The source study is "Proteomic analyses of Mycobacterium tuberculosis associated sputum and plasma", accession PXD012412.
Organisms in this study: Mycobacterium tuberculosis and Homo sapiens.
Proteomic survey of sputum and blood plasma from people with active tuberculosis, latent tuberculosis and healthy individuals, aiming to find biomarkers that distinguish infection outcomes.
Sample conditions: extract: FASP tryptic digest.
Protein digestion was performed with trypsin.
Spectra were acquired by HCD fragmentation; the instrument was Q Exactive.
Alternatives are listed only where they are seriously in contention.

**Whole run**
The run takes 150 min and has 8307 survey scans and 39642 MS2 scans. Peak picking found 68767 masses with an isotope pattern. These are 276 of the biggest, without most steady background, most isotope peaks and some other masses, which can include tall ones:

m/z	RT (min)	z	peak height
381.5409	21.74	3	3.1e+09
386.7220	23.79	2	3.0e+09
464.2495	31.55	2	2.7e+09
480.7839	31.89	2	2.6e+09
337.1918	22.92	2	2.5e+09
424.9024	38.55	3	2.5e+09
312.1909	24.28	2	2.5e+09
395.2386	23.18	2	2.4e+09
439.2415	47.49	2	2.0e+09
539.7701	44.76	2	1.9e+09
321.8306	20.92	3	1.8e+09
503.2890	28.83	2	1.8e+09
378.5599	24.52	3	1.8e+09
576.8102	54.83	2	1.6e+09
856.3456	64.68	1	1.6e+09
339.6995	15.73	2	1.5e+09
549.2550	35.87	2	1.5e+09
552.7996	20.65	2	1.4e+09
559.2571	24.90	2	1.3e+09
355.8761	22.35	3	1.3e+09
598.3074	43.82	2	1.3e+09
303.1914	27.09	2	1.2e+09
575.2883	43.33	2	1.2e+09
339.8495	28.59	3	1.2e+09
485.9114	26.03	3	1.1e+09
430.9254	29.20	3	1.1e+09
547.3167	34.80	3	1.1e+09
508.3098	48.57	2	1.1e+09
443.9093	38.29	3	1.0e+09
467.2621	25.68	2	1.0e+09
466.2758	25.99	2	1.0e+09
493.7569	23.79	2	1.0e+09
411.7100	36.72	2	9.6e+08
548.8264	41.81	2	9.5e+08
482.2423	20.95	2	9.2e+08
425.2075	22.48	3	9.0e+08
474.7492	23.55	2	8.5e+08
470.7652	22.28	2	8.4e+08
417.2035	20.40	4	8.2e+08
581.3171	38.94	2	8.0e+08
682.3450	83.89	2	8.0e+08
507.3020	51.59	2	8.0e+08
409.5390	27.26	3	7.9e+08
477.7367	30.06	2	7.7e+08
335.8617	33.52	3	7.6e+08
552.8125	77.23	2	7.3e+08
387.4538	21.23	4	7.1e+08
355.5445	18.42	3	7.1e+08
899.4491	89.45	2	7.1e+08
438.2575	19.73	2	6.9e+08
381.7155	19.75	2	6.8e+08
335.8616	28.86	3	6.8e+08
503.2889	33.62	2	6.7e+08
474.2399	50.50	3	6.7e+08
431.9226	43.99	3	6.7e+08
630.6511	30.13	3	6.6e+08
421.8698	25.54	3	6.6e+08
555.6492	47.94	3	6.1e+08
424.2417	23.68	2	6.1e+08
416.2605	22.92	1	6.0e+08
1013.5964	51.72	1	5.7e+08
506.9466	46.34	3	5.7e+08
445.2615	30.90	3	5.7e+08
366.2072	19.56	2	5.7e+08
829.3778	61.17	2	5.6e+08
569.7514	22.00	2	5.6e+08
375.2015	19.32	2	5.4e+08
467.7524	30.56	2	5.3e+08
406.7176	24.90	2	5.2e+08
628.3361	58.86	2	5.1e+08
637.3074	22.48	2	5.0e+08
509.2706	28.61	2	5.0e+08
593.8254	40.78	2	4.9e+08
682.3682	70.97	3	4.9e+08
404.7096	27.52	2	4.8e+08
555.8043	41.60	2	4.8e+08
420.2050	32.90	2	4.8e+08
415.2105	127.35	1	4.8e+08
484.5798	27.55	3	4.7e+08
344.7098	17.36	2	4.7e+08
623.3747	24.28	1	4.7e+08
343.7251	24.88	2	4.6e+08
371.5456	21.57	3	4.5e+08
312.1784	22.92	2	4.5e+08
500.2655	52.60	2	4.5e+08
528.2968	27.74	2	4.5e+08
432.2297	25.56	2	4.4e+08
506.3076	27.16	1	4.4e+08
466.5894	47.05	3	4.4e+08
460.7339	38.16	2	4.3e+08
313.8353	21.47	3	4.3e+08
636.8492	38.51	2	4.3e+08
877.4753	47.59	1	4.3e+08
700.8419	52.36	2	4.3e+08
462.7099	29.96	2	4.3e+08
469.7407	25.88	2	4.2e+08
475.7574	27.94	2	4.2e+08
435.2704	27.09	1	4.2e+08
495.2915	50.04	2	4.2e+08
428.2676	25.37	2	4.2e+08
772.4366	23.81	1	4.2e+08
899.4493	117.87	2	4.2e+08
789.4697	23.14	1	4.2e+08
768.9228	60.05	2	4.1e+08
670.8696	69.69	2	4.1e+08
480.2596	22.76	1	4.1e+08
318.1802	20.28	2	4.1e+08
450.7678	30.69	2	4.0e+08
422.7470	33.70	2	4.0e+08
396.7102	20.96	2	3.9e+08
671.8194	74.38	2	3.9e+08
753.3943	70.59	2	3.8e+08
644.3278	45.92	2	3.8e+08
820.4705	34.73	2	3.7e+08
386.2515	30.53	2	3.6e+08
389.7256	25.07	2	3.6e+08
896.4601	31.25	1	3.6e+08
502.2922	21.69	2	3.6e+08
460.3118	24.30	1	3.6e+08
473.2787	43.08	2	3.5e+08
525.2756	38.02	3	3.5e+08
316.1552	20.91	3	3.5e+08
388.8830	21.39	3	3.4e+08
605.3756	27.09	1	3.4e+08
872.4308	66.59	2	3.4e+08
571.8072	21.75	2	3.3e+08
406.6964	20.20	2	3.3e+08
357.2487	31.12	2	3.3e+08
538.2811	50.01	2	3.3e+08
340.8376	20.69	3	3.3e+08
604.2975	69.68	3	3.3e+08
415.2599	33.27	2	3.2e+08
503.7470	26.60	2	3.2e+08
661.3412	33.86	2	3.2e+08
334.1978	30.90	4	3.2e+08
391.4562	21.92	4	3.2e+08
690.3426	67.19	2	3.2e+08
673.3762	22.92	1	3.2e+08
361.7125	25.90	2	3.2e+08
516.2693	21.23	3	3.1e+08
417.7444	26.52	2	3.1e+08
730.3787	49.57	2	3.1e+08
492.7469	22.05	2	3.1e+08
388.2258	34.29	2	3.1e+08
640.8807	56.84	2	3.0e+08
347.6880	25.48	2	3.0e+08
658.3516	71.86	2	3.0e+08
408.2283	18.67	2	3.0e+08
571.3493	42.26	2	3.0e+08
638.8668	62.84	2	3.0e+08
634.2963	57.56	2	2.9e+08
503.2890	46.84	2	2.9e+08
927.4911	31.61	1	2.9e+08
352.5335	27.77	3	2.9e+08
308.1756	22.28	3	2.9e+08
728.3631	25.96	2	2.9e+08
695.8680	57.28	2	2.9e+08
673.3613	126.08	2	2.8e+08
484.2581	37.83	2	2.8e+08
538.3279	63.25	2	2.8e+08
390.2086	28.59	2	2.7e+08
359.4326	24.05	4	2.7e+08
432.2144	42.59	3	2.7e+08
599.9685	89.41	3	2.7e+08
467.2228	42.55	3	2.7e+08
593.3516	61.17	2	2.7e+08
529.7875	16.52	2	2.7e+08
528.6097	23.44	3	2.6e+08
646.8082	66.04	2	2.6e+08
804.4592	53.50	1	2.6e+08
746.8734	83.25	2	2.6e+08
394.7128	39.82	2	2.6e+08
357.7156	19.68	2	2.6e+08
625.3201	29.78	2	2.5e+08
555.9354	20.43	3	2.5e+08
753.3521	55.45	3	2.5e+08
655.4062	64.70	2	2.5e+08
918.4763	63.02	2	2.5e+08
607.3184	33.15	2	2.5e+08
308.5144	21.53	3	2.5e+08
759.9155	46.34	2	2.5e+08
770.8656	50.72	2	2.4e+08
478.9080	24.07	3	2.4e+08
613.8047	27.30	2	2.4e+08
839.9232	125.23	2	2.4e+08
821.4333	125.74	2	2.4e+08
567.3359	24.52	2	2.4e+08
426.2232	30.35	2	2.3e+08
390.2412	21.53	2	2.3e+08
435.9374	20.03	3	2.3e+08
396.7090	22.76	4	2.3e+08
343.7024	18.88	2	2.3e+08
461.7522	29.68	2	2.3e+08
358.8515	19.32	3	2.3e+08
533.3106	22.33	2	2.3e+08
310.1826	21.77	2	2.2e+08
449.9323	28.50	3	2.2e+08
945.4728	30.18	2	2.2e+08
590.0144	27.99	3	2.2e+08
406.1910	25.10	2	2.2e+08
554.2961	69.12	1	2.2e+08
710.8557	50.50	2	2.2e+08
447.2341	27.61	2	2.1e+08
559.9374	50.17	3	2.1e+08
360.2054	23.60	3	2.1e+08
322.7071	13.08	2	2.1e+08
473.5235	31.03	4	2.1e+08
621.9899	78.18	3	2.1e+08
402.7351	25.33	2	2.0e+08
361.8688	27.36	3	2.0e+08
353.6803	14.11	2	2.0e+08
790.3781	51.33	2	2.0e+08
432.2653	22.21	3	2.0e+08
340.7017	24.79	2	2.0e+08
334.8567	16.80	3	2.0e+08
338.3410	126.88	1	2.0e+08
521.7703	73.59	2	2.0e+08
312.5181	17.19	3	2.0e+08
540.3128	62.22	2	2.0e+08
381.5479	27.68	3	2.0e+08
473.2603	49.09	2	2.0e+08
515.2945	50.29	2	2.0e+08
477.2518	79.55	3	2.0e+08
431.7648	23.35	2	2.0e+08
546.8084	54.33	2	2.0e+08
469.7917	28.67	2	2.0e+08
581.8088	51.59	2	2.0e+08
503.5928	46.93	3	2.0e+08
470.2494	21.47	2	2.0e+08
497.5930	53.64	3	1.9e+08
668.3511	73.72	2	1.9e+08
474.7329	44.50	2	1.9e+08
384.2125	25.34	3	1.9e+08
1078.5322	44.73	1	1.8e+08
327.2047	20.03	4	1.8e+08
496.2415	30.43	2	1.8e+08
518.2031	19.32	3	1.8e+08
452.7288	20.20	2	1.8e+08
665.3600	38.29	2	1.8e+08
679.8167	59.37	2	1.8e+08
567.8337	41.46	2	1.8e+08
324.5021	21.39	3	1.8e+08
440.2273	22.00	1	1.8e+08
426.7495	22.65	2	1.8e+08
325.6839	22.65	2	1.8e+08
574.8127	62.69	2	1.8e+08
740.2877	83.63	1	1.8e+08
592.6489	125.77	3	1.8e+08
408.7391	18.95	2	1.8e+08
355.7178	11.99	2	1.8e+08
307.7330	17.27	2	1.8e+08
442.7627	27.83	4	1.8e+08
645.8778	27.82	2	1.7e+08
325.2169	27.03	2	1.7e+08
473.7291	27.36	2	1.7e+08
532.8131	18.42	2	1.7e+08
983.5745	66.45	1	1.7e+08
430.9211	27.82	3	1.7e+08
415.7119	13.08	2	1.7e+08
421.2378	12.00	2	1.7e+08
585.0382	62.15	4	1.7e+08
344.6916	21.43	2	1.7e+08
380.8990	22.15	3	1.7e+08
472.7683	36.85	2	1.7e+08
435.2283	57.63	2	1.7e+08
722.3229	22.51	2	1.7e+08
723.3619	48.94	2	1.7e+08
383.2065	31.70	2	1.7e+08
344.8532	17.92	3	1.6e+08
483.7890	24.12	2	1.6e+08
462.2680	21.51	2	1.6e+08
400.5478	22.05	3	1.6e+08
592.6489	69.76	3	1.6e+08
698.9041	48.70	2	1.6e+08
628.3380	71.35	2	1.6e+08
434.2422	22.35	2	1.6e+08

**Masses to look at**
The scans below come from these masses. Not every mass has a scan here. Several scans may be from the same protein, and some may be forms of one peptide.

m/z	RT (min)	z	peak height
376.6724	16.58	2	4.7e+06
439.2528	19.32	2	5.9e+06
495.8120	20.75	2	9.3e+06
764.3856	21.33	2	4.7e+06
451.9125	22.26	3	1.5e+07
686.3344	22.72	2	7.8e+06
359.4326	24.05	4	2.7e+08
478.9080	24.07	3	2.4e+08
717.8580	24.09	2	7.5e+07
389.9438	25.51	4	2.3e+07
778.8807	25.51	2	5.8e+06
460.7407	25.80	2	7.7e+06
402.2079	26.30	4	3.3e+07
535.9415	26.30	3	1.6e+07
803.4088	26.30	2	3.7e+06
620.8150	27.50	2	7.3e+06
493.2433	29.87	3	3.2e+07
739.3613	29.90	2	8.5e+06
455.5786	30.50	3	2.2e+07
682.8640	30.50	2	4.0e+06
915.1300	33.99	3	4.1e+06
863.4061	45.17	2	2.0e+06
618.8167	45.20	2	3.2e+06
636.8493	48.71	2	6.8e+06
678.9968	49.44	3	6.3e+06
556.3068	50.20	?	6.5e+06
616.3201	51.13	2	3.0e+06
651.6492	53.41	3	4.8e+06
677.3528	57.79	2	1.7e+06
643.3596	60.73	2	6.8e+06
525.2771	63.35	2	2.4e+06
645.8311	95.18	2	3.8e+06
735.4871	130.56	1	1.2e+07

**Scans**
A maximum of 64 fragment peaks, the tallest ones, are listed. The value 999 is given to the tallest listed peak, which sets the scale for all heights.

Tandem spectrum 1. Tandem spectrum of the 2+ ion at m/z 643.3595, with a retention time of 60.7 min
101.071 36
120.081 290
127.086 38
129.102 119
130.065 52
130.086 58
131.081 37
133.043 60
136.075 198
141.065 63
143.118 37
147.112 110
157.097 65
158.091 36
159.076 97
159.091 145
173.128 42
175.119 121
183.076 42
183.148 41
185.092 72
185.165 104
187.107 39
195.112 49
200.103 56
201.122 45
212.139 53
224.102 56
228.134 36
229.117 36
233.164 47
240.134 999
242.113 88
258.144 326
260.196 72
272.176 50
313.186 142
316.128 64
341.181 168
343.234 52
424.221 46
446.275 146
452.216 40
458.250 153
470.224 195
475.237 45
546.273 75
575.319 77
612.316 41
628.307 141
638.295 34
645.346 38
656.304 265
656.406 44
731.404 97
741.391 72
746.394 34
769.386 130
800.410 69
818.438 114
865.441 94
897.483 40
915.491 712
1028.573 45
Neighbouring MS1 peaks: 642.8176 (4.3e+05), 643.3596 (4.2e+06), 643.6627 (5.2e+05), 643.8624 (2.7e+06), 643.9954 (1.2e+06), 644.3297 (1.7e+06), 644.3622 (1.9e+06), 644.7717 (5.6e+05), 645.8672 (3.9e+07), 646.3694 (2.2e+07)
Explained peaks: 147.112 y1 +K, 260.196 y2 +I, 446.275 y3 +W, 575.319 y4 +E, 731.404 y6 +GV, 818.438 y7 +S, 915.491 y8 +P, 458.250 y8++, 1028.573 y9 +I, 159.076 b2 +AS, 258.144 b3 +V, 129.102 y1-H2O, 130.086 y1-NH3, 897.483 y8-H2O, 141.065 b2-H2O, 240.134 b3-H2O, 131.081 a2, 157.097 GV internal, 185.092 PS internal, 187.107 SV internal, 201.122 VE-CO internal, 224.102 PSG-H2O internal, 229.117 VE internal, 242.113 PSG internal, 316.128 EW internal, 341.181 PSGV internal, 470.224 PSGVE internal, 656.304 PSGVEW internal, 159.091 imm W
Call: ASVIPSGVEWIK (confidence 99%)

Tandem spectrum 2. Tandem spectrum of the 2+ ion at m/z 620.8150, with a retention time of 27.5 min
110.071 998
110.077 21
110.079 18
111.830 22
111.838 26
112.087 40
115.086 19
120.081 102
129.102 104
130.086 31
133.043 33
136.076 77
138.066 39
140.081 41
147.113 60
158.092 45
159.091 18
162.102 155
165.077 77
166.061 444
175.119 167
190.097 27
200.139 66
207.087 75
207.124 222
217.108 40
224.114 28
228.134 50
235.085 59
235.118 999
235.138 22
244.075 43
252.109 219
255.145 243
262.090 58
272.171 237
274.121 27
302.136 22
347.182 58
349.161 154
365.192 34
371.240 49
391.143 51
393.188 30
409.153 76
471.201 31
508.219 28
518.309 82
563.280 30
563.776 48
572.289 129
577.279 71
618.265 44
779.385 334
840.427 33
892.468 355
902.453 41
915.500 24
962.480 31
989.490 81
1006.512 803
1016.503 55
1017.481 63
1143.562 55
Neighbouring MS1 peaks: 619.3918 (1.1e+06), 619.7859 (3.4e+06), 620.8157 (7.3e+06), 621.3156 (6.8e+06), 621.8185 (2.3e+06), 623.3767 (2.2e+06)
Explained peaks: 175.119 y1 +R, 272.171 y2 +P, 371.240 y3 +V, 518.309 y4 +F, 779.385 y6 +C[+57.0215]T, 892.468 y7 +I, 1006.512 y8 +N, 1143.562 y9 +H, 572.289 y9++, 235.118 b2 +PH, 349.161 b3 +N, 158.092 y1-NH3, 255.145 y2-NH3, 989.490 y8-NH3, 563.280 y9-H2O++, 563.776 y9-NH3++, 217.108 b2-H2O, 207.124 a2, 200.139 NI-CO internal, 224.114 HN-CO internal, 228.134 NI internal, 252.109 HN internal, 274.121 IC[+57.0215] internal, 365.192 HNI internal, 391.143 C[+57.0215]TF-H2O internal, 409.153 C[+57.0215]TF internal, 508.219 C[+57.0215]TFV internal, 110.071 imm H, 112.087 imm R-NH3, 120.081 imm F, 133.043 imm C(cam)
Call: PHNIC[+57.0215]TFVPR (confidence 99%)

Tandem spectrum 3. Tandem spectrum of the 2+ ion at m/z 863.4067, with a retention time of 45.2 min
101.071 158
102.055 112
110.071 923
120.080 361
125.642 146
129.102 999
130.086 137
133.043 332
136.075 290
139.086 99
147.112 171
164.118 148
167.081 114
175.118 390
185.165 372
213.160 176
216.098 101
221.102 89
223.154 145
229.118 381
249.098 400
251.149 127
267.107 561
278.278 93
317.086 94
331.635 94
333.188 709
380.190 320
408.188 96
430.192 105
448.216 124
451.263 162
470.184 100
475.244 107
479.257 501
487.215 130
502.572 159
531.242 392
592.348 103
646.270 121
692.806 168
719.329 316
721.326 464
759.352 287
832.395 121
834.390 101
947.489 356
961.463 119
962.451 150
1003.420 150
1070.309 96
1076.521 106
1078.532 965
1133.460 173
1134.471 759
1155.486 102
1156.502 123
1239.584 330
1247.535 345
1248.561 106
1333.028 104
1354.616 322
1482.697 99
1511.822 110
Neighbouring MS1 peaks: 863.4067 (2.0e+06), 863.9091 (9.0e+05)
Explained peaks: 175.118 y1 +R, 333.188 y3 +GT, 448.216 y4 +D, 721.326 y6 +C[+57.0215]L, 947.489 y8 +LL, 1076.521 y9 +E, 1239.584 y10 +Y, 1354.616 y11 +D, 1482.697 y12 +K, 487.215 b4, 470.184 b4-NH3, 216.098 a2, 102.055 imm E, 133.043 imm C(cam), 136.075 imm Y
Call: NEKDYELLC[+57.0215]LDGTR (confidence 99%)

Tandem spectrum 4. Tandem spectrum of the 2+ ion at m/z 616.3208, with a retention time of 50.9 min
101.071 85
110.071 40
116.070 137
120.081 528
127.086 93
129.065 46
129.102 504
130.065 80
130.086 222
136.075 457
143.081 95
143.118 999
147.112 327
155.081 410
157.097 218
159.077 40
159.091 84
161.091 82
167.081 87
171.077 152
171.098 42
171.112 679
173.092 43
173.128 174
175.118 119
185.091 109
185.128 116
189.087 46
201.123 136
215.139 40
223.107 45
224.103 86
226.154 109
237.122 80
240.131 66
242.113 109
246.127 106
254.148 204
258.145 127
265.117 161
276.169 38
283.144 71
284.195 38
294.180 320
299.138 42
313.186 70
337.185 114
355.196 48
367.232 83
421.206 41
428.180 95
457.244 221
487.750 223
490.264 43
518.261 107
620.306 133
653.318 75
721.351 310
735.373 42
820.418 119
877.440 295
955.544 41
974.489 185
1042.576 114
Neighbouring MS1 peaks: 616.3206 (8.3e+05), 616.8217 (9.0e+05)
Explained peaks: 147.112 y1 +K, 294.180 y2 +F, 457.244 y3 +Y, 620.306 y4 +Y, 721.351 y5 +T, 820.418 y6 +V, 877.440 y7 +G, 974.489 y8 +P, 487.750 y8++, 171.112 b2 +GL, 258.145 b3 +S, 355.196 b4 +P, 129.102 y1-H2O, 130.086 y1-NH3, 276.169 y2-H2O, 240.131 b3-H2O, 337.185 b4-H2O, 143.118 a2, 127.086 PG-CO internal, 155.081 PG internal, 157.097 GV internal, 167.081 SP-H2O internal, 173.128 LS-CO internal, 185.091 SP internal, 201.123 LS internal, 224.103 SPG-H2O internal, 237.122 TY-CO internal, 242.113 SPG internal, 254.148 PGV internal, 265.117 TY internal, 421.206 GVTY internal, 428.180 TYY internal, 518.261 PGVTY internal, 120.081 imm F, 136.075 imm Y
Call: GLSPGVTYYFK (confidence 99%)

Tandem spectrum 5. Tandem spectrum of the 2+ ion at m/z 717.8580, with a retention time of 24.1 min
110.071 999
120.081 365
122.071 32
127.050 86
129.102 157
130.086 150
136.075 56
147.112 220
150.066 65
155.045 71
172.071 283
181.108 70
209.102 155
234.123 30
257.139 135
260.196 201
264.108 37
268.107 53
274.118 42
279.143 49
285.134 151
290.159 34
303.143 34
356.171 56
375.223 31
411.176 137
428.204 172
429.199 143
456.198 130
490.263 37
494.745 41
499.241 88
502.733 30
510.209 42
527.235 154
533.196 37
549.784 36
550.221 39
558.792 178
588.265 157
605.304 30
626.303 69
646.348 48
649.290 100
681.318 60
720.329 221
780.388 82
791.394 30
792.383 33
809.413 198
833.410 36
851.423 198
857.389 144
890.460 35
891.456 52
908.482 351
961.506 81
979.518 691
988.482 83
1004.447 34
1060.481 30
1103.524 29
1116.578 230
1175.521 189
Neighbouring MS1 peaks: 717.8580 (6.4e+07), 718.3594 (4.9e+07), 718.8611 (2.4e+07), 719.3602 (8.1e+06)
Explained peaks: 147.112 y1 +K, 260.196 y2 +L, 375.223 y3 +D, 646.348 y5 +RD, 809.413 y6 +Y, 908.482 y7 +V, 979.518 y8 +A, 490.263 y8++, 1116.578 y9 +H, 558.792 y9++, 172.071 b2 +GN, 456.198 b4 +FH, 527.235 b5 +A, 626.303 b6 +V, 1175.521 b10, 588.265 b10++, 129.102 y1-H2O, 130.086 y1-NH3, 792.383 y6-NH3, 891.456 y7-NH3, 961.506 y8-H2O, 549.784 y9-H2O++, 155.045 b2-NH3, 510.209 b5-NH3, 428.204 a4, 499.241 a5, 181.108 HA-CO internal, 209.102 HA internal, 257.139 FH-CO internal, 285.134 FH internal, 356.171 FHA internal, 550.221 YRDD internal, 110.071 imm H, 120.081 imm F, 136.075 imm Y
Call: GNFHAVYRDDLK (confidence 99%)

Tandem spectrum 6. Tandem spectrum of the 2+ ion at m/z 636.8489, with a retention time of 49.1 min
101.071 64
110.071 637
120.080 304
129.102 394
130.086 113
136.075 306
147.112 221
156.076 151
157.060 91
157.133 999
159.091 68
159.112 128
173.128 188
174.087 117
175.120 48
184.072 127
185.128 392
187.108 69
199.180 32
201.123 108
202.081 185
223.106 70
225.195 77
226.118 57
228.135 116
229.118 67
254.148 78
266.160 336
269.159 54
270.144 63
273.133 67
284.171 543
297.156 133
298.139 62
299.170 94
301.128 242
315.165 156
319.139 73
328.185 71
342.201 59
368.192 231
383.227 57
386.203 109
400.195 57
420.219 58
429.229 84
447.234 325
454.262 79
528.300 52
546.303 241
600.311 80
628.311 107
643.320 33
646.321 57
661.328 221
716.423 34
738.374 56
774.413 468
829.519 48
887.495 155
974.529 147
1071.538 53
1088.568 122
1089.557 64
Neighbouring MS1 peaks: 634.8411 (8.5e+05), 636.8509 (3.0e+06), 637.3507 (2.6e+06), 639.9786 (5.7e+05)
Explained peaks: 147.112 y1 +K, 284.171 y2 +H, 447.234 y3 +Y, 546.303 y4 +V, 661.328 y5 +D, 774.413 y6 +I, 887.495 y7 +I, 974.529 y8 +S, 1088.568 y9 +N, 185.128 b2 +AL, 299.170 b3 +N, 386.203 b4 +S, 129.102 y1-H2O, 130.086 y1-NH3, 266.160 y2-H2O, 643.320 y5-H2O, 1071.538 y9-NH3, 368.192 b4-H2O, 157.133 a2, 173.128 SI-CO internal, 174.087 NS-CO internal, 184.072 NS-H2O internal, 201.123 SI internal, 202.081 NS internal, 228.135 LN internal, 229.118 ID internal, 273.133 YH-CO internal, 297.156 LNS-H2O internal, 301.128 YH internal, 315.165 LNS internal, 328.185 IDV internal, 342.201 IID internal, 400.195 VYH internal, 110.071 imm H, 136.075 imm Y
Call: ALNSIIDVYHK (confidence 99%)

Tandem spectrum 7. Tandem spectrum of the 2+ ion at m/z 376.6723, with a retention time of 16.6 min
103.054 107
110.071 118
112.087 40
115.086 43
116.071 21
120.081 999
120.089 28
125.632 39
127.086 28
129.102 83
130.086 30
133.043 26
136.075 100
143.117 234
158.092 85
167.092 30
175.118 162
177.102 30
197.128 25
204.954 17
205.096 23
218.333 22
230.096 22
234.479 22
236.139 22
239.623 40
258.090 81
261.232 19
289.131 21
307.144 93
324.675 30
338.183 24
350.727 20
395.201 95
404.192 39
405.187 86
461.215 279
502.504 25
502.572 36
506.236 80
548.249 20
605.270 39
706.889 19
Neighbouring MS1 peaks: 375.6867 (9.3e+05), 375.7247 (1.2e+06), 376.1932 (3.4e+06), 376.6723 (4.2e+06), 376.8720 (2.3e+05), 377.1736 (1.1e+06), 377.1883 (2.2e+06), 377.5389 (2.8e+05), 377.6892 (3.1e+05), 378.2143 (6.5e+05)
Explained peaks: 307.144 y2 +C[+57.0215]K, 404.192 y3 +P, 461.215 y4 +G, 548.249 y5 +S, 605.270 y6 +G, 205.096 b2 +FG, 129.102 y1-H2O, 130.086 y1-NH3, 289.131 y2-H2O, 177.102 a2, 230.096 PC[+57.0215]-CO internal, 258.090 PC[+57.0215] internal, 120.081 imm F, 133.043 imm C(cam)
Call: FGSGPC[+57.0215]K (confidence 99%)

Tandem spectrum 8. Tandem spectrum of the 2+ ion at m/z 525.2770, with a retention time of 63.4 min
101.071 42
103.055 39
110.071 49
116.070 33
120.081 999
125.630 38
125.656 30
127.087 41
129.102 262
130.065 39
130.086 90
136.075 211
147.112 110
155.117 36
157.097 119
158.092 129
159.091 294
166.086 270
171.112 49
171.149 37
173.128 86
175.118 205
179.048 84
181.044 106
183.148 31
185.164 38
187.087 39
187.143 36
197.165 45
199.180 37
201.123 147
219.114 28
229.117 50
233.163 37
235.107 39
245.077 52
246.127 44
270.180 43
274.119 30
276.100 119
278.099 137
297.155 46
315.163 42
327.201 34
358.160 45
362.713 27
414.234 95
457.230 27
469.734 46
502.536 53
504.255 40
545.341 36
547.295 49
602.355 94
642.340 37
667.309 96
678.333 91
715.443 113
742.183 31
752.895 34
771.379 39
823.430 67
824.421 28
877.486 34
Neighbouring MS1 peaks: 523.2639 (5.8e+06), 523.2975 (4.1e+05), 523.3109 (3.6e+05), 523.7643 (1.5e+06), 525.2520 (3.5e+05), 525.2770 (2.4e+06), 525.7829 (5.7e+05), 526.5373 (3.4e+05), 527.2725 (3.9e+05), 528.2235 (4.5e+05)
Explained peaks: 166.086 y1 +F, 315.163 b3 +DKA, 414.234 b4 +V, 642.340 b6 +ID, 771.379 b7 +E, 297.155 b3-H2O, 358.160 IDE internal, 120.081 imm F
Call: DKAVIDEIF (confidence 65%)

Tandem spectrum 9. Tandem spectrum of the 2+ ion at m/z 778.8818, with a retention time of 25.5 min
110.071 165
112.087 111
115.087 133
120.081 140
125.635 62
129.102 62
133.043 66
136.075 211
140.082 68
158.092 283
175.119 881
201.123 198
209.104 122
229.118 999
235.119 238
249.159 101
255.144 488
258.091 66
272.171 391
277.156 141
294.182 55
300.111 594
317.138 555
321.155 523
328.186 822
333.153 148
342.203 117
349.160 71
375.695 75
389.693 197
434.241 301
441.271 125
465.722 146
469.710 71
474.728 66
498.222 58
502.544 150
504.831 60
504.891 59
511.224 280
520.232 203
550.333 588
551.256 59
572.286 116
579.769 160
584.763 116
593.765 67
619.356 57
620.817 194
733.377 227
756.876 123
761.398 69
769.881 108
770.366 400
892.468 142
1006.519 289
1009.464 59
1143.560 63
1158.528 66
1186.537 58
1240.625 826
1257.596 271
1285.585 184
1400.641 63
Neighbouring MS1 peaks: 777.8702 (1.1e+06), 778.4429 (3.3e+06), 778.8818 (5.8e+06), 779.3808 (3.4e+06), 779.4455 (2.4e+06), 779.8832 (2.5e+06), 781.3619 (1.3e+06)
Against scan 2, the neutral mass is about 316.13 Da heavier. The peaks in common include that scan's y1, y2, y7, y8, y9 and y9++. Moved by the same mass: scan 2's b2 to 551.256 (b4 here).
Explained peaks: 175.119 y1 +R, 272.171 y2 +P, 619.356 y5 +TFV, 892.468 y7 +IC[+57.0215], 1006.519 y8 +N, 1143.560 y9 +H, 572.286 y9++, 1240.625 y10 +P, 620.817 y10++, 317.138 b2 +C[+57.0215]R, 551.256 b4 +PH, 389.693 b6++ +NI, 469.710 b7++ +C[+57.0215], 520.232 b8++ +T, 1186.537 b9 +F, 593.765 b9++, 1285.585 b10 +V, 158.092 y1-NH3, 255.144 y2-NH3, 300.111 b2-NH3, 511.224 b8-H2O++, 584.763 b9-H2O++, 133.043 a1, 1158.528 a9, 1257.596 a10, 769.881 precursor-H2O++, 770.366 precursor-NH3++, 235.119 PH internal, 349.160 PHN internal, 110.071 imm H, 112.087 imm R-NH3, 120.081 imm F
Call: C[+57.0215]RPHNIC[+57.0215]TFVPR (confidence 99%)

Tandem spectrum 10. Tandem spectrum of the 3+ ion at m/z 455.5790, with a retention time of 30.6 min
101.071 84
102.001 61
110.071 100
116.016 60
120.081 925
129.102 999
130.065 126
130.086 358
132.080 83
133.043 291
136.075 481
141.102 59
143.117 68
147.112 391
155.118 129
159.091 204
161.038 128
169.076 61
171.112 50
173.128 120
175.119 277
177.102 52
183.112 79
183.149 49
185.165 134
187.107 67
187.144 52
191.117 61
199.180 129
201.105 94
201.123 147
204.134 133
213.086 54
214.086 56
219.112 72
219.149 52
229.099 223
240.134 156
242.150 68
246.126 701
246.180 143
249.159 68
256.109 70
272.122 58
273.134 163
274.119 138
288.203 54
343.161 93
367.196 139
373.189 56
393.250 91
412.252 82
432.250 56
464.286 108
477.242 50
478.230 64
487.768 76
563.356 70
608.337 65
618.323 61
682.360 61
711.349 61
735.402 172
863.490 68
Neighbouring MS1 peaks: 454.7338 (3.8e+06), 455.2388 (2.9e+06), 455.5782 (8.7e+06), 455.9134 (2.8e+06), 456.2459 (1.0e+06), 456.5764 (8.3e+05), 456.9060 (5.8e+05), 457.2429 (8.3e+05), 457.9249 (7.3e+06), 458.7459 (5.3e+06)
Explained peaks: 147.112 y1 +K, 246.180 y2 +V, 393.250 y3 +F, 464.286 y4 +A, 563.356 y5 +V, 735.402 y7 +GD, 863.490 y8 +K, 432.250 y8++, 274.119 b2 +C[+57.0215]L, 373.189 b3 +V, 129.102 y1-H2O, 130.086 y1-NH3, 487.768 y9-H2O++, 256.109 b2-H2O, 478.230 b9-NH3++, 133.043 a1, 246.126 a2, 272.122 GDV internal, 343.161 GDVA internal, 120.081 imm F
Call: C[+57.0215]LVEKGDVAFVK (confidence 99%)

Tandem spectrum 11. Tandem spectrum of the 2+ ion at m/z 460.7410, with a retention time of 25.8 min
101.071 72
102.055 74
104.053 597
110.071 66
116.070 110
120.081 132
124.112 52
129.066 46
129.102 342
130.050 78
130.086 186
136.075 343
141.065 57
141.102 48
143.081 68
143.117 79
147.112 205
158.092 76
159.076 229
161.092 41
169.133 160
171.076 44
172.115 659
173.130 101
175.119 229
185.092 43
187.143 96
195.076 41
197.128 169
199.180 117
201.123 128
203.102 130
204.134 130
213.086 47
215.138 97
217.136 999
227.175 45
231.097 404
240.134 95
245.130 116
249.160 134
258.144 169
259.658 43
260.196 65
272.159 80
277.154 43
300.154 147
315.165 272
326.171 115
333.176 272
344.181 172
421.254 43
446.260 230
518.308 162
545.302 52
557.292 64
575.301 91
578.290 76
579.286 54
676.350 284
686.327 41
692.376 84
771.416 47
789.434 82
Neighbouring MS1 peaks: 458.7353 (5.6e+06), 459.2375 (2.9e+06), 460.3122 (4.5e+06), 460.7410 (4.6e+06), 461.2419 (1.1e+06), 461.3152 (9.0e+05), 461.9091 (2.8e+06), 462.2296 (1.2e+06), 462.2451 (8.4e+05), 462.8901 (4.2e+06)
Explained peaks: 147.112 y1 +K, 333.176 y2 +E[+57.0215], 446.260 y3 +L, 575.301 y4 +E, 676.350 y5 +T, 789.434 y6 +L, 245.130 b2 +ML, 129.102 y1-H2O, 130.086 y1-NH3, 315.165 y2-H2O, 557.292 y4-H2O, 771.416 y6-H2O, 217.136 a2, 326.171 LTE-H2O internal, 344.181 LTE internal, 102.055 imm E, 104.053 imm M
Call: MLTELE[+57.0215]K (confidence 75%)

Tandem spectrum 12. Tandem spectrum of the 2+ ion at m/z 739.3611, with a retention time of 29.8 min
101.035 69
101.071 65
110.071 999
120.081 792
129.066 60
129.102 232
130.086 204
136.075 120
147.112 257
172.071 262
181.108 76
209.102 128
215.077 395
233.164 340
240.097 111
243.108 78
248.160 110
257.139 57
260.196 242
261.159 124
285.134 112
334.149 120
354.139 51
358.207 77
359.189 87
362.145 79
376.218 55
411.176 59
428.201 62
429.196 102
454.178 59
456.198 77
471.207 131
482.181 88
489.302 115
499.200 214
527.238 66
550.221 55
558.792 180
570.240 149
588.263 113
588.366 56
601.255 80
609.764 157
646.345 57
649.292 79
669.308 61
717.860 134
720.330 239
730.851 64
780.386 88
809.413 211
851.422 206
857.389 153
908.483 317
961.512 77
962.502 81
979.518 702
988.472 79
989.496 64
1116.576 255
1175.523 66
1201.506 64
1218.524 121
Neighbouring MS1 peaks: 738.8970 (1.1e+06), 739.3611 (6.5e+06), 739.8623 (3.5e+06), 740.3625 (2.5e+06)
Against scan 5, the neutral mass is about 43.01 Da heavier. Recurring here: that scan's y1, y2, y5, y6, y7, y8, y9 and y9++. Moved by the same mass: that scan's b2 to 215.077, b4 to 499.200, b5 to 570.240, b6 to 669.308, b10 to 1218.524.
Explained peaks: 147.112 y1 +K, 260.196 y2 +L, 646.345 y5 +RDD, 809.413 y6 +Y, 908.483 y7 +V, 979.518 y8 +A, 1116.576 y9 +H, 558.792 y9++, 101.035 b1 +[+43.0058]-G, 215.077 b2 +N, 362.145 b3 +F, 499.200 b4 +H, 570.240 b5 +A, 669.308 b6 +V, 988.472 b8 +YR, 1218.524 b10 +DD, 609.764 b10++, 129.102 y1-H2O, 130.086 y1-NH3, 961.512 y8-H2O, 482.181 b4-NH3, 1201.506 b10-NH3, 601.255 b10-NH3++, 334.149 a3, 471.207 a4, 730.851 precursor-NH3++, 181.108 HA-CO internal, 209.102 HA internal, 257.139 FH-CO internal, 285.134 FH internal, 550.221 YRDD internal, 110.071 imm H, 120.081 imm F, 136.075 imm Y
Call: [+43.0058]-GNFHAVYRDDLK (confidence 85%)

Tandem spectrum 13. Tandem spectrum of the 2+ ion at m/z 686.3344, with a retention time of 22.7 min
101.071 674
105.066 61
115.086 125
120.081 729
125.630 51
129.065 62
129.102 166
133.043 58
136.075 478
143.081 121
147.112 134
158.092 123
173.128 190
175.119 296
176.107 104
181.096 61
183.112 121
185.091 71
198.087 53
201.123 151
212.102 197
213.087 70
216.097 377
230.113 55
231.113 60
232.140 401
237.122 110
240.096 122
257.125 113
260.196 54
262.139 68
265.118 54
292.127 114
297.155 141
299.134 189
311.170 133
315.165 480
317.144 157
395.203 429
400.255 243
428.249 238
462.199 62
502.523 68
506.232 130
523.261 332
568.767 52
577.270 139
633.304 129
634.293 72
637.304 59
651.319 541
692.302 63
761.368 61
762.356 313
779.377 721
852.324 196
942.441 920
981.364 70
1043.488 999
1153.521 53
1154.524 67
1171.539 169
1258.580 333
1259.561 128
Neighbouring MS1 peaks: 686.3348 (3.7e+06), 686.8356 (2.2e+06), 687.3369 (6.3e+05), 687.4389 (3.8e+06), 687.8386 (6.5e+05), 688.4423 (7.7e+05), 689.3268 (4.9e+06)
Explained peaks: 175.119 y1 +R, 232.140 y2 +G, 395.203 y3 +Y, 523.261 y4 +Q, 651.319 y5 +Q, 779.377 y6 +Q, 942.441 y7 +Y, 1043.488 y8 +T, 1171.539 y9 +Q, 1258.580 y10 +S, 201.123 b2 +IS, 158.092 y1-NH3, 506.232 y4-NH3, 634.293 y5-NH3, 762.356 y6-NH3, 1154.524 y9-NH3, 577.270 y9-H2O++, 183.112 b2-H2O, 311.170 b3-H2O, 173.128 a2, 198.087 SQ-H2O internal, 212.102 QT-H2O internal, 216.097 SQ internal, 230.113 QT internal, 237.122 TY-CO internal, 257.125 QQ internal, 265.118 TY internal, 292.127 YQ internal, 299.134 SQT-H2O internal, 317.144 SQT internal, 101.071 imm Q, 136.075 imm Y
Call: ISQTYQQQYGR (confidence 99%)

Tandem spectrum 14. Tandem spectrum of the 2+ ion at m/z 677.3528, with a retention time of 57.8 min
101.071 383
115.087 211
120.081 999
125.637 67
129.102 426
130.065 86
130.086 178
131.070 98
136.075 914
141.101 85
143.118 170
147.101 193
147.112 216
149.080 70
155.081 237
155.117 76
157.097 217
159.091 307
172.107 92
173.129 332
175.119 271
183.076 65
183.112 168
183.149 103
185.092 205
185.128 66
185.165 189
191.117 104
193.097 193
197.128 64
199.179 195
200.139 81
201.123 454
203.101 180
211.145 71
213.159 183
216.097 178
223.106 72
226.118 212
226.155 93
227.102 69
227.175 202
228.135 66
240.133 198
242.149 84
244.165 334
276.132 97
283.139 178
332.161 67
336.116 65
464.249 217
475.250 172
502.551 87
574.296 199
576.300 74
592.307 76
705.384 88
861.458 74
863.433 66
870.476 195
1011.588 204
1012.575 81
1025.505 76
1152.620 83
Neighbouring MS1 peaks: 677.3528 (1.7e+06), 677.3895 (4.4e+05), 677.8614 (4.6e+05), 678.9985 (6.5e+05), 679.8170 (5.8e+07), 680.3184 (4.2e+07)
Explained peaks: 147.112 y1 +K, 244.165 y2 +P, 464.249 y4 +GY, 592.307 y5 +Q, 201.123 b2 +LS, 129.102 y1-H2O, 130.086 y1-NH3, 226.155 y2-H2O, 183.112 b2-H2O, 240.133 b3-H2O, 173.129 a2, 336.116 GYD internal, 101.071 imm Q, 136.075 imm Y
Call: LSGYDILQGYPK (confidence 99%)

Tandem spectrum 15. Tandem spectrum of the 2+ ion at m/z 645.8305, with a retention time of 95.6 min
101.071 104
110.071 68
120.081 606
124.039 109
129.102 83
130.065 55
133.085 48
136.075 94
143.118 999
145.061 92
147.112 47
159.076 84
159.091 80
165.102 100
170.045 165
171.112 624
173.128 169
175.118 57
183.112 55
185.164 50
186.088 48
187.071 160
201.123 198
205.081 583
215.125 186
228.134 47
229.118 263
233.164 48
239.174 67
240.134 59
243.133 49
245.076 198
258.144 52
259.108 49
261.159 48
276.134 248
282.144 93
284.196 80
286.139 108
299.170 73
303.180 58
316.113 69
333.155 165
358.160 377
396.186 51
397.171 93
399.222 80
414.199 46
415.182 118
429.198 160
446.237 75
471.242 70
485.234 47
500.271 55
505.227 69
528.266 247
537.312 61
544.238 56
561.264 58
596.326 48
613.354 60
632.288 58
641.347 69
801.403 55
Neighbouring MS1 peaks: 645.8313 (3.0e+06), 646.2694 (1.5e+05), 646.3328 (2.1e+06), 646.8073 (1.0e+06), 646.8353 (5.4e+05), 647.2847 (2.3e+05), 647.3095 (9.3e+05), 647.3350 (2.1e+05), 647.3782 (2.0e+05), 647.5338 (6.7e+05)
Explained peaks: 205.081 y2 +DA, 171.112 b2 +AV, 284.196 b3 +I, 399.222 b4 +D, 528.266 b5 +E, 641.347 b6 +I, 187.071 y2-H2O, 485.234 y5-H2O, 143.118 a2, 500.271 a5, 613.354 a6, 186.088 QG internal, 201.123 ID-CO internal, 229.118 ID internal, 233.164 IF-CO internal, 243.133 EI internal, 245.076 DE internal, 261.159 IF internal, 276.134 FQ internal, 286.139 GLD internal, 299.170 QGL internal, 333.155 FQG internal, 358.160 IDE internal, 414.199 QGLD internal, 446.237 IFQG internal, 471.242 IDEI internal, 505.227 DEIF internal, 101.071 imm Q, 120.081 imm F
Call: AVIDEIFQGLDA (confidence 99%)

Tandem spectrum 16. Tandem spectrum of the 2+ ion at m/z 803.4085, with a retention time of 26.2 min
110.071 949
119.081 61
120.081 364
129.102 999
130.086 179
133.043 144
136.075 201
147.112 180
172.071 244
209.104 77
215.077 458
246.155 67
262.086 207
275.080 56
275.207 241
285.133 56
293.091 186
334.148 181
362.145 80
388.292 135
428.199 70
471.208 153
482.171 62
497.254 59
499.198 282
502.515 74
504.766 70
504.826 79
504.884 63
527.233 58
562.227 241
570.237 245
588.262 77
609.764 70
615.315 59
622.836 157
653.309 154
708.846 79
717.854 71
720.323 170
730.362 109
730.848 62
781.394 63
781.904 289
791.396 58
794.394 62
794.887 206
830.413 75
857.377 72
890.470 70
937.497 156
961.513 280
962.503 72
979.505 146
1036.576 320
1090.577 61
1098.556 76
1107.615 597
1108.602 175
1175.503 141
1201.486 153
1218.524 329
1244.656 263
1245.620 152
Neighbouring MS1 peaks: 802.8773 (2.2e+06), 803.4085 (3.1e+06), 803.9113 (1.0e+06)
Compared with scan 12, this peptide measures about 128.09 Da heavier. Recurring here: scan 12's b2, b3, b4, b5, b10, b10++ and y1. Shifted by that mass: scan 12's y2 to 388.292 (y3 here), y6 to 937.497 (y7 here), y7 to 1036.576 (y8 here), y8 to 1107.615 (y9 here), y9 to 1244.656 (y10 here).
Explained peaks: 147.112 y1 +K, 275.207 y2 +K, 388.292 y3 +L, 937.497 y7, 1036.576 y8 +V, 1107.615 y9 +A, 1244.656 y10 +H, 622.836 y10++, 215.077 b2 +[+43.0058]-GN, 362.145 b3 +F, 499.198 b4 +H, 570.237 b5 +A, 1218.524 b10, 609.764 b10++, 730.362 b12++ +LK, 129.102 y1-H2O, 130.086 y1-NH3, 1090.577 y9-NH3, 482.171 b4-NH3, 1201.486 b10-NH3, 334.148 a3, 471.208 a4, 794.394 precursor-H2O++, 794.887 precursor-NH3++, 209.104 HA internal, 285.133 FH internal, 110.071 imm H, 120.081 imm F, 136.075 imm Y
Call: [+43.0058]-GNFHAVYRDDLKK (confidence 85%)

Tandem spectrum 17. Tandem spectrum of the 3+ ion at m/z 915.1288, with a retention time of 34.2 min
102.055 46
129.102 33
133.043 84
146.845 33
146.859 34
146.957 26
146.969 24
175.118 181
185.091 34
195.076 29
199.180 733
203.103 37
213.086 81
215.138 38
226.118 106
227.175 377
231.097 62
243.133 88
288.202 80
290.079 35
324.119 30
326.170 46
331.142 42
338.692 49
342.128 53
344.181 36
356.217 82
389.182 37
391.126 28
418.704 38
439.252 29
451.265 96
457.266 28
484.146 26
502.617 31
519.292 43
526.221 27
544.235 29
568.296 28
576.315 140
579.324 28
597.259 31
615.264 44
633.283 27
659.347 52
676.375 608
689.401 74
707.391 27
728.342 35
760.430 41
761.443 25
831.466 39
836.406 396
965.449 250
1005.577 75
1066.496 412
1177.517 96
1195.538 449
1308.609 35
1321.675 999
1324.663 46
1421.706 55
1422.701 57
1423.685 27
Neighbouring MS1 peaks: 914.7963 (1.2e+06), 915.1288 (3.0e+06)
Explained peaks: none made
Call: no confident match

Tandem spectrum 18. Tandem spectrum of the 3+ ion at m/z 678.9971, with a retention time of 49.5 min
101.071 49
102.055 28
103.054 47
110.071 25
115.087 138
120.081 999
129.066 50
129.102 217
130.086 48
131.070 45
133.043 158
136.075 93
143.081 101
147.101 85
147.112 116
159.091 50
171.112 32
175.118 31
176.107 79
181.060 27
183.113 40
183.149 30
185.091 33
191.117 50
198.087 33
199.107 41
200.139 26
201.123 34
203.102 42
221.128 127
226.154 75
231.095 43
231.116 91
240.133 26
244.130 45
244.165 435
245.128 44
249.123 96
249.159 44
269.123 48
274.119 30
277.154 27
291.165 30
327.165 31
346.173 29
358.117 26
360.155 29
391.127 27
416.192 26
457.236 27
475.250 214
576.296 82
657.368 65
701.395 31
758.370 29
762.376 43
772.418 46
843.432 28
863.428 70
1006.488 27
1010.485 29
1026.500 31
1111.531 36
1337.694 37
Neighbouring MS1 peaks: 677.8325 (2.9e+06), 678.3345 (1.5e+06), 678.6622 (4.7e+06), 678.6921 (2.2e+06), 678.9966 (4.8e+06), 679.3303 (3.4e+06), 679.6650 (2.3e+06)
Explained peaks: none made
Call: unidentified

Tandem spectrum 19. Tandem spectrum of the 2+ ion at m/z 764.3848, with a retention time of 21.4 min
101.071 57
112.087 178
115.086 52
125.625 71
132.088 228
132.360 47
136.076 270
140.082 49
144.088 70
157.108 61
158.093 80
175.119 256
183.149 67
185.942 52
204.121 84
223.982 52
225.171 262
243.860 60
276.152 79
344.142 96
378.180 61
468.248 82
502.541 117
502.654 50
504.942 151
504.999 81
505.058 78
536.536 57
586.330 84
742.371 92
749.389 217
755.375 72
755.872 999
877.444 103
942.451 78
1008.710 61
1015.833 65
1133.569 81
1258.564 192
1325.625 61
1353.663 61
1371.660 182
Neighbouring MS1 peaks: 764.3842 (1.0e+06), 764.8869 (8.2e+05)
Compared with scan 13, the neutral mass is about 156.10 Da heavier. Shared peaks include scan 13's y1, y7 and y10.
Explained peaks: 175.119 y1 +R, 942.451 y7, 1258.564 y10 +SQT, 1371.660 y11 +I, 586.330 b5, 749.389 b6 +Y, 877.444 b7 +Q, 1133.569 b9 +QQ, 1353.663 b11 +YG, 157.108 y1-H2O, 158.093 y1-NH3, 378.180 y3-NH3, 468.248 b4-NH3, 755.375 precursor-H2O++, 755.872 precursor-NH3++, 101.071 imm Q, 112.087 imm R-NH3, 136.076 imm Y
Call: RISQTYQQQYGR (confidence 99%)

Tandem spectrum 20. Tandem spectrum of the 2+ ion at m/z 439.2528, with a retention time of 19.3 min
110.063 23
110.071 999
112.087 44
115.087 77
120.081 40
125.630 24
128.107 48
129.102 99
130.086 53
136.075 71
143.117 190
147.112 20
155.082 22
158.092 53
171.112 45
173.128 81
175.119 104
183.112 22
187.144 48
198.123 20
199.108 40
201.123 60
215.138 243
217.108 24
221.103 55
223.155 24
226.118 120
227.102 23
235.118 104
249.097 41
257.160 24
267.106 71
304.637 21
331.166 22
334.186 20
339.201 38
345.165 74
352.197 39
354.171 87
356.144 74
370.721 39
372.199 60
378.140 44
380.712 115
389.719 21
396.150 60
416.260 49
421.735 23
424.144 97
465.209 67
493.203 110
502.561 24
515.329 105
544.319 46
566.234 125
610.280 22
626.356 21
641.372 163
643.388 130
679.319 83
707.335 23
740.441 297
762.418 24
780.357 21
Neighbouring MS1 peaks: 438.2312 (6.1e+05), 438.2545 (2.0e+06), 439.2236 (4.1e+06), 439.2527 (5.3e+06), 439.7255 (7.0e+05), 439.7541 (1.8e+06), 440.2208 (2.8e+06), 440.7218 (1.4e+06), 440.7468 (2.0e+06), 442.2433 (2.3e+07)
Explained peaks: 515.329 y4, 643.388 y5 +Q, 740.441 y6 +P, 370.721 y6++, 235.118 b2 +HP, 380.712 b6++, 257.160 y2-NH3, 626.356 y5-NH3, 217.108 b2-H2O, 345.165 b3-H2O, 372.199 b6-NH3++, 339.201 PQL internal, 110.071 imm H, 112.087 imm R-NH3
Call: HPQLQRV (confidence 90%)

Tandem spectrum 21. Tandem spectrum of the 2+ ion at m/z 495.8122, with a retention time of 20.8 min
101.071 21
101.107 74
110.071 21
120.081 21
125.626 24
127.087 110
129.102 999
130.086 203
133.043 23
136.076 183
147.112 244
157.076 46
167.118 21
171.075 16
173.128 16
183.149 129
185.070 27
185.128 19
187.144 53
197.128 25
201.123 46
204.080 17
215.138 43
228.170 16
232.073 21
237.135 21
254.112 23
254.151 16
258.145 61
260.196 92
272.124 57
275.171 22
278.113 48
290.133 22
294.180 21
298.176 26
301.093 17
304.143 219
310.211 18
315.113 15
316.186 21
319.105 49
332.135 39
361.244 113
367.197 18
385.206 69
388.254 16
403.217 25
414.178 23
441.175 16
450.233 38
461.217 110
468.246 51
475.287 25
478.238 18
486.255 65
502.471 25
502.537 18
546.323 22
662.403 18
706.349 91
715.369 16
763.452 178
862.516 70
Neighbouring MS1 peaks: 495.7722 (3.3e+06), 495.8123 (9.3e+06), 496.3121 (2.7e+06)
Explained peaks: 147.112 y1 +K, 260.196 y2 +I, 361.244 y3 +T, 662.403 y6 +STL, 763.452 y7 +T, 862.516 y8 +V, 228.170 b2 +KV, 129.102 y1-H2O, 130.086 y1-NH3, 101.107 a1, 272.124 TST-H2O internal, 290.133 TST internal, 298.176 TLT-H2O internal, 316.186 TLT internal, 403.217 TSTL internal
Call: KVTSTLTIK (confidence 99%)

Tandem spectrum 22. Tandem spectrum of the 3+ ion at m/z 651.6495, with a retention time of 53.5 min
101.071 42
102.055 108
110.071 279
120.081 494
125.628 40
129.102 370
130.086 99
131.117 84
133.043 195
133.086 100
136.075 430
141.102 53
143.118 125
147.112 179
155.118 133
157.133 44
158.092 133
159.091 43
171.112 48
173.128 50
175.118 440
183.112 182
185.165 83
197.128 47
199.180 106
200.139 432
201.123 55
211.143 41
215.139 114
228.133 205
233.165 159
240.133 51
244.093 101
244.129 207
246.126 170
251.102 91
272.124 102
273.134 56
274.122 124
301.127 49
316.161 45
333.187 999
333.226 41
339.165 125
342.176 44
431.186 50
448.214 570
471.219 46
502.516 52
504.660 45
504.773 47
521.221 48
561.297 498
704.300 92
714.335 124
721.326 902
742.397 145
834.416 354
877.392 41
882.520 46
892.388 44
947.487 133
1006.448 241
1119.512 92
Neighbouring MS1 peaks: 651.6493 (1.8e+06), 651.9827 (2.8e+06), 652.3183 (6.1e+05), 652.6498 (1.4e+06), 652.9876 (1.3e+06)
Against scan 3, the neutral mass is about 227.13 Da heavier. The peaks in common include scan 3's y1, y3, y4, y6 and y8. Moved by the same mass: scan 3's b4 to 714.335 (b6 here).
Explained peaks: 175.118 y1 +R, 333.187 y3 +GT, 448.214 y4 +D, 561.297 y5 +L, 721.326 y6 +C[+57.0215], 834.416 y7 +L, 947.487 y8 +L, 228.133 b2 +NL, 342.176 b3 +N, 471.219 b4 +E, 714.335 b6 +KD, 877.392 b7 +Y, 1006.448 b8 +E, 1119.512 b9 +L, 158.092 y1-NH3, 316.161 y3-NH3, 431.186 y4-NH3, 704.300 y6-NH3, 200.139 a2, 244.093 NE internal, 244.129 KD internal, 246.126 LC[+57.0215]-CO internal, 274.122 LC[+57.0215] internal, 521.221 DYEL internal, 102.055 imm E, 133.043 imm C(cam), 136.075 imm Y
Call: NLNEKDYELLC[+57.0215]LDGTR (confidence 99%)

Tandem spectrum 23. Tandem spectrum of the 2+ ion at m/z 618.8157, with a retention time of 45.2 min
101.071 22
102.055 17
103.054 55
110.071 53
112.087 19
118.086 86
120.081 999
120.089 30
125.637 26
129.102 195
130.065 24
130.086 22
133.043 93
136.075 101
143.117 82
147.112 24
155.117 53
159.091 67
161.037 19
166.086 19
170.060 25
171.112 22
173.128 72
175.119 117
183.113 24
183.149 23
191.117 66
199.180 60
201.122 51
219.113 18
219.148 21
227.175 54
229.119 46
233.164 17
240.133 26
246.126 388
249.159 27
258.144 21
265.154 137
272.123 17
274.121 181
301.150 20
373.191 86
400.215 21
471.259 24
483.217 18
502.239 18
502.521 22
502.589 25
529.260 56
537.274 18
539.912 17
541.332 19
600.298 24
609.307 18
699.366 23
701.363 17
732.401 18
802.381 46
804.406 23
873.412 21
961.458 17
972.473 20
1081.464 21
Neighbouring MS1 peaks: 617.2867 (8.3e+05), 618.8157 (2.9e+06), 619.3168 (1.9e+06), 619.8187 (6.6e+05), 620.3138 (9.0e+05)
Relative to scan 10, this peptide measures about 128.10 Da lighter. The peaks in common include scan 10's b2 and b3. Shifted by that mass: that scan's y2 to 118.086 (y1 here), y3 to 265.154 (y2 here).
Explained peaks: 118.086 y1 +V, 265.154 y2 +F, 274.121 b2 +C[+57.0215]L, 373.191 b3 +V, 502.239 b4 +E, 802.381 b7 +KGD, 972.473 b9 +VA, 133.043 a1, 246.126 a2, 143.117 VA-CO internal, 171.112 VA internal, 191.117 AF-CO internal, 201.122 VE-CO internal, 219.113 AF internal, 229.119 VE internal, 240.133 EK-H2O internal, 258.144 EK internal, 272.123 GDV internal, 301.150 KGD internal, 102.055 imm E, 120.081 imm F
Call: C[+57.0215]LVEKGDVAFV (confidence 98%)

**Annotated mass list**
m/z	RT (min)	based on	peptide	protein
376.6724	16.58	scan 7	FGSGPC[+57.0215]K	APMAP
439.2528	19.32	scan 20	HPQLQRV	MMP8
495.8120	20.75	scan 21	KVTSTLTIK	IGHM (or a close relative)
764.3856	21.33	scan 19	RISQTYQQQYGR	ANXA4
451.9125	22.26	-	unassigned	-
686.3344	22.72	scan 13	ISQTYQQQYGR	ANXA4
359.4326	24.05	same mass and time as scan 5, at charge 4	GNFHAVYRDDLK	S100A8
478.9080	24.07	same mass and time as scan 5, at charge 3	GNFHAVYRDDLK	S100A8
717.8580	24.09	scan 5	GNFHAVYRDDLK	S100A8
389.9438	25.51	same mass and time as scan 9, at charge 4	C[+57.0215]RPHNIC[+57.0215]TFVPR	PRTN3
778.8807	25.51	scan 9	C[+57.0215]RPHNIC[+57.0215]TFVPR	PRTN3
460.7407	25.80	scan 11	MLTELE[+57.0215]K (uncertain)	S100A8, if the peptide is right
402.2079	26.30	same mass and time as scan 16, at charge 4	[+43.0058]-GNFHAVYRDDLKK	S100A8
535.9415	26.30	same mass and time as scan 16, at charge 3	[+43.0058]-GNFHAVYRDDLKK	S100A8
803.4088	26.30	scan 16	[+43.0058]-GNFHAVYRDDLKK	S100A8
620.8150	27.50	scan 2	PHNIC[+57.0215]TFVPR	PRTN3
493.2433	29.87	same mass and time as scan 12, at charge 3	[+43.0058]-GNFHAVYRDDLK	S100A8
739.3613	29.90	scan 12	[+43.0058]-GNFHAVYRDDLK	S100A8
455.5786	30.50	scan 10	C[+57.0215]LVEKGDVAFVK	TF
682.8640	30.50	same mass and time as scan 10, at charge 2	C[+57.0215]LVEKGDVAFVK	TF
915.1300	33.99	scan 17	unassigned	-
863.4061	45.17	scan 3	NEKDYELLC[+57.0215]LDGTR	TF
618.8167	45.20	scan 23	C[+57.0215]LVEKGDVAFV	TF
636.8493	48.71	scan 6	ALNSIIDVYHK	S100A8
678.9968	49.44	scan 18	unassigned	-
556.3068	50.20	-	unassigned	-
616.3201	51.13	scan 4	GLSPGVTYYFK	FN1
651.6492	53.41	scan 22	NLNEKDYELLC[+57.0215]LDGTR	TF
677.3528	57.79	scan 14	LSGYDILQGYPK	MMP8
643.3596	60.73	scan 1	ASVIPSGVEWIK	SQOR
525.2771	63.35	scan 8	DKAVIDEIF (uncertain)	S100A12, if the peptide is right
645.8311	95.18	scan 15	AVIDEIFQGLDA	S100A12
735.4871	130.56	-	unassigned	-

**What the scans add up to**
- Scans 2 and 9: 2 peptides of Myeloblastin (PRTN3, P24158). These scans cover residues 182-193 of its 256 residues.
- Scans 3, 10, 22 and 23: 4 peptides of Serotransferrin (TF, P02787). These scans cover residues 542-553 and 572-587 of its 698 residues.
- Scans 5, 6, 12 and 16: 3 peptides of Protein S100-A8 (S100A8, P05109). These scans cover residues 8-18 and 24-36 of its 93 residues. Scan 11 may belong here too.
- Scans 13 and 19: 2 peptides of Annexin A4 (ANXA4, P09525). These scans cover residues 123-134 of its 319 residues.
- Scans 14 and 20: 2 peptides of Neutrophil collagenase (MMP8, P22894). These scans cover residues 307-313 and 352-363 of its 467 residues.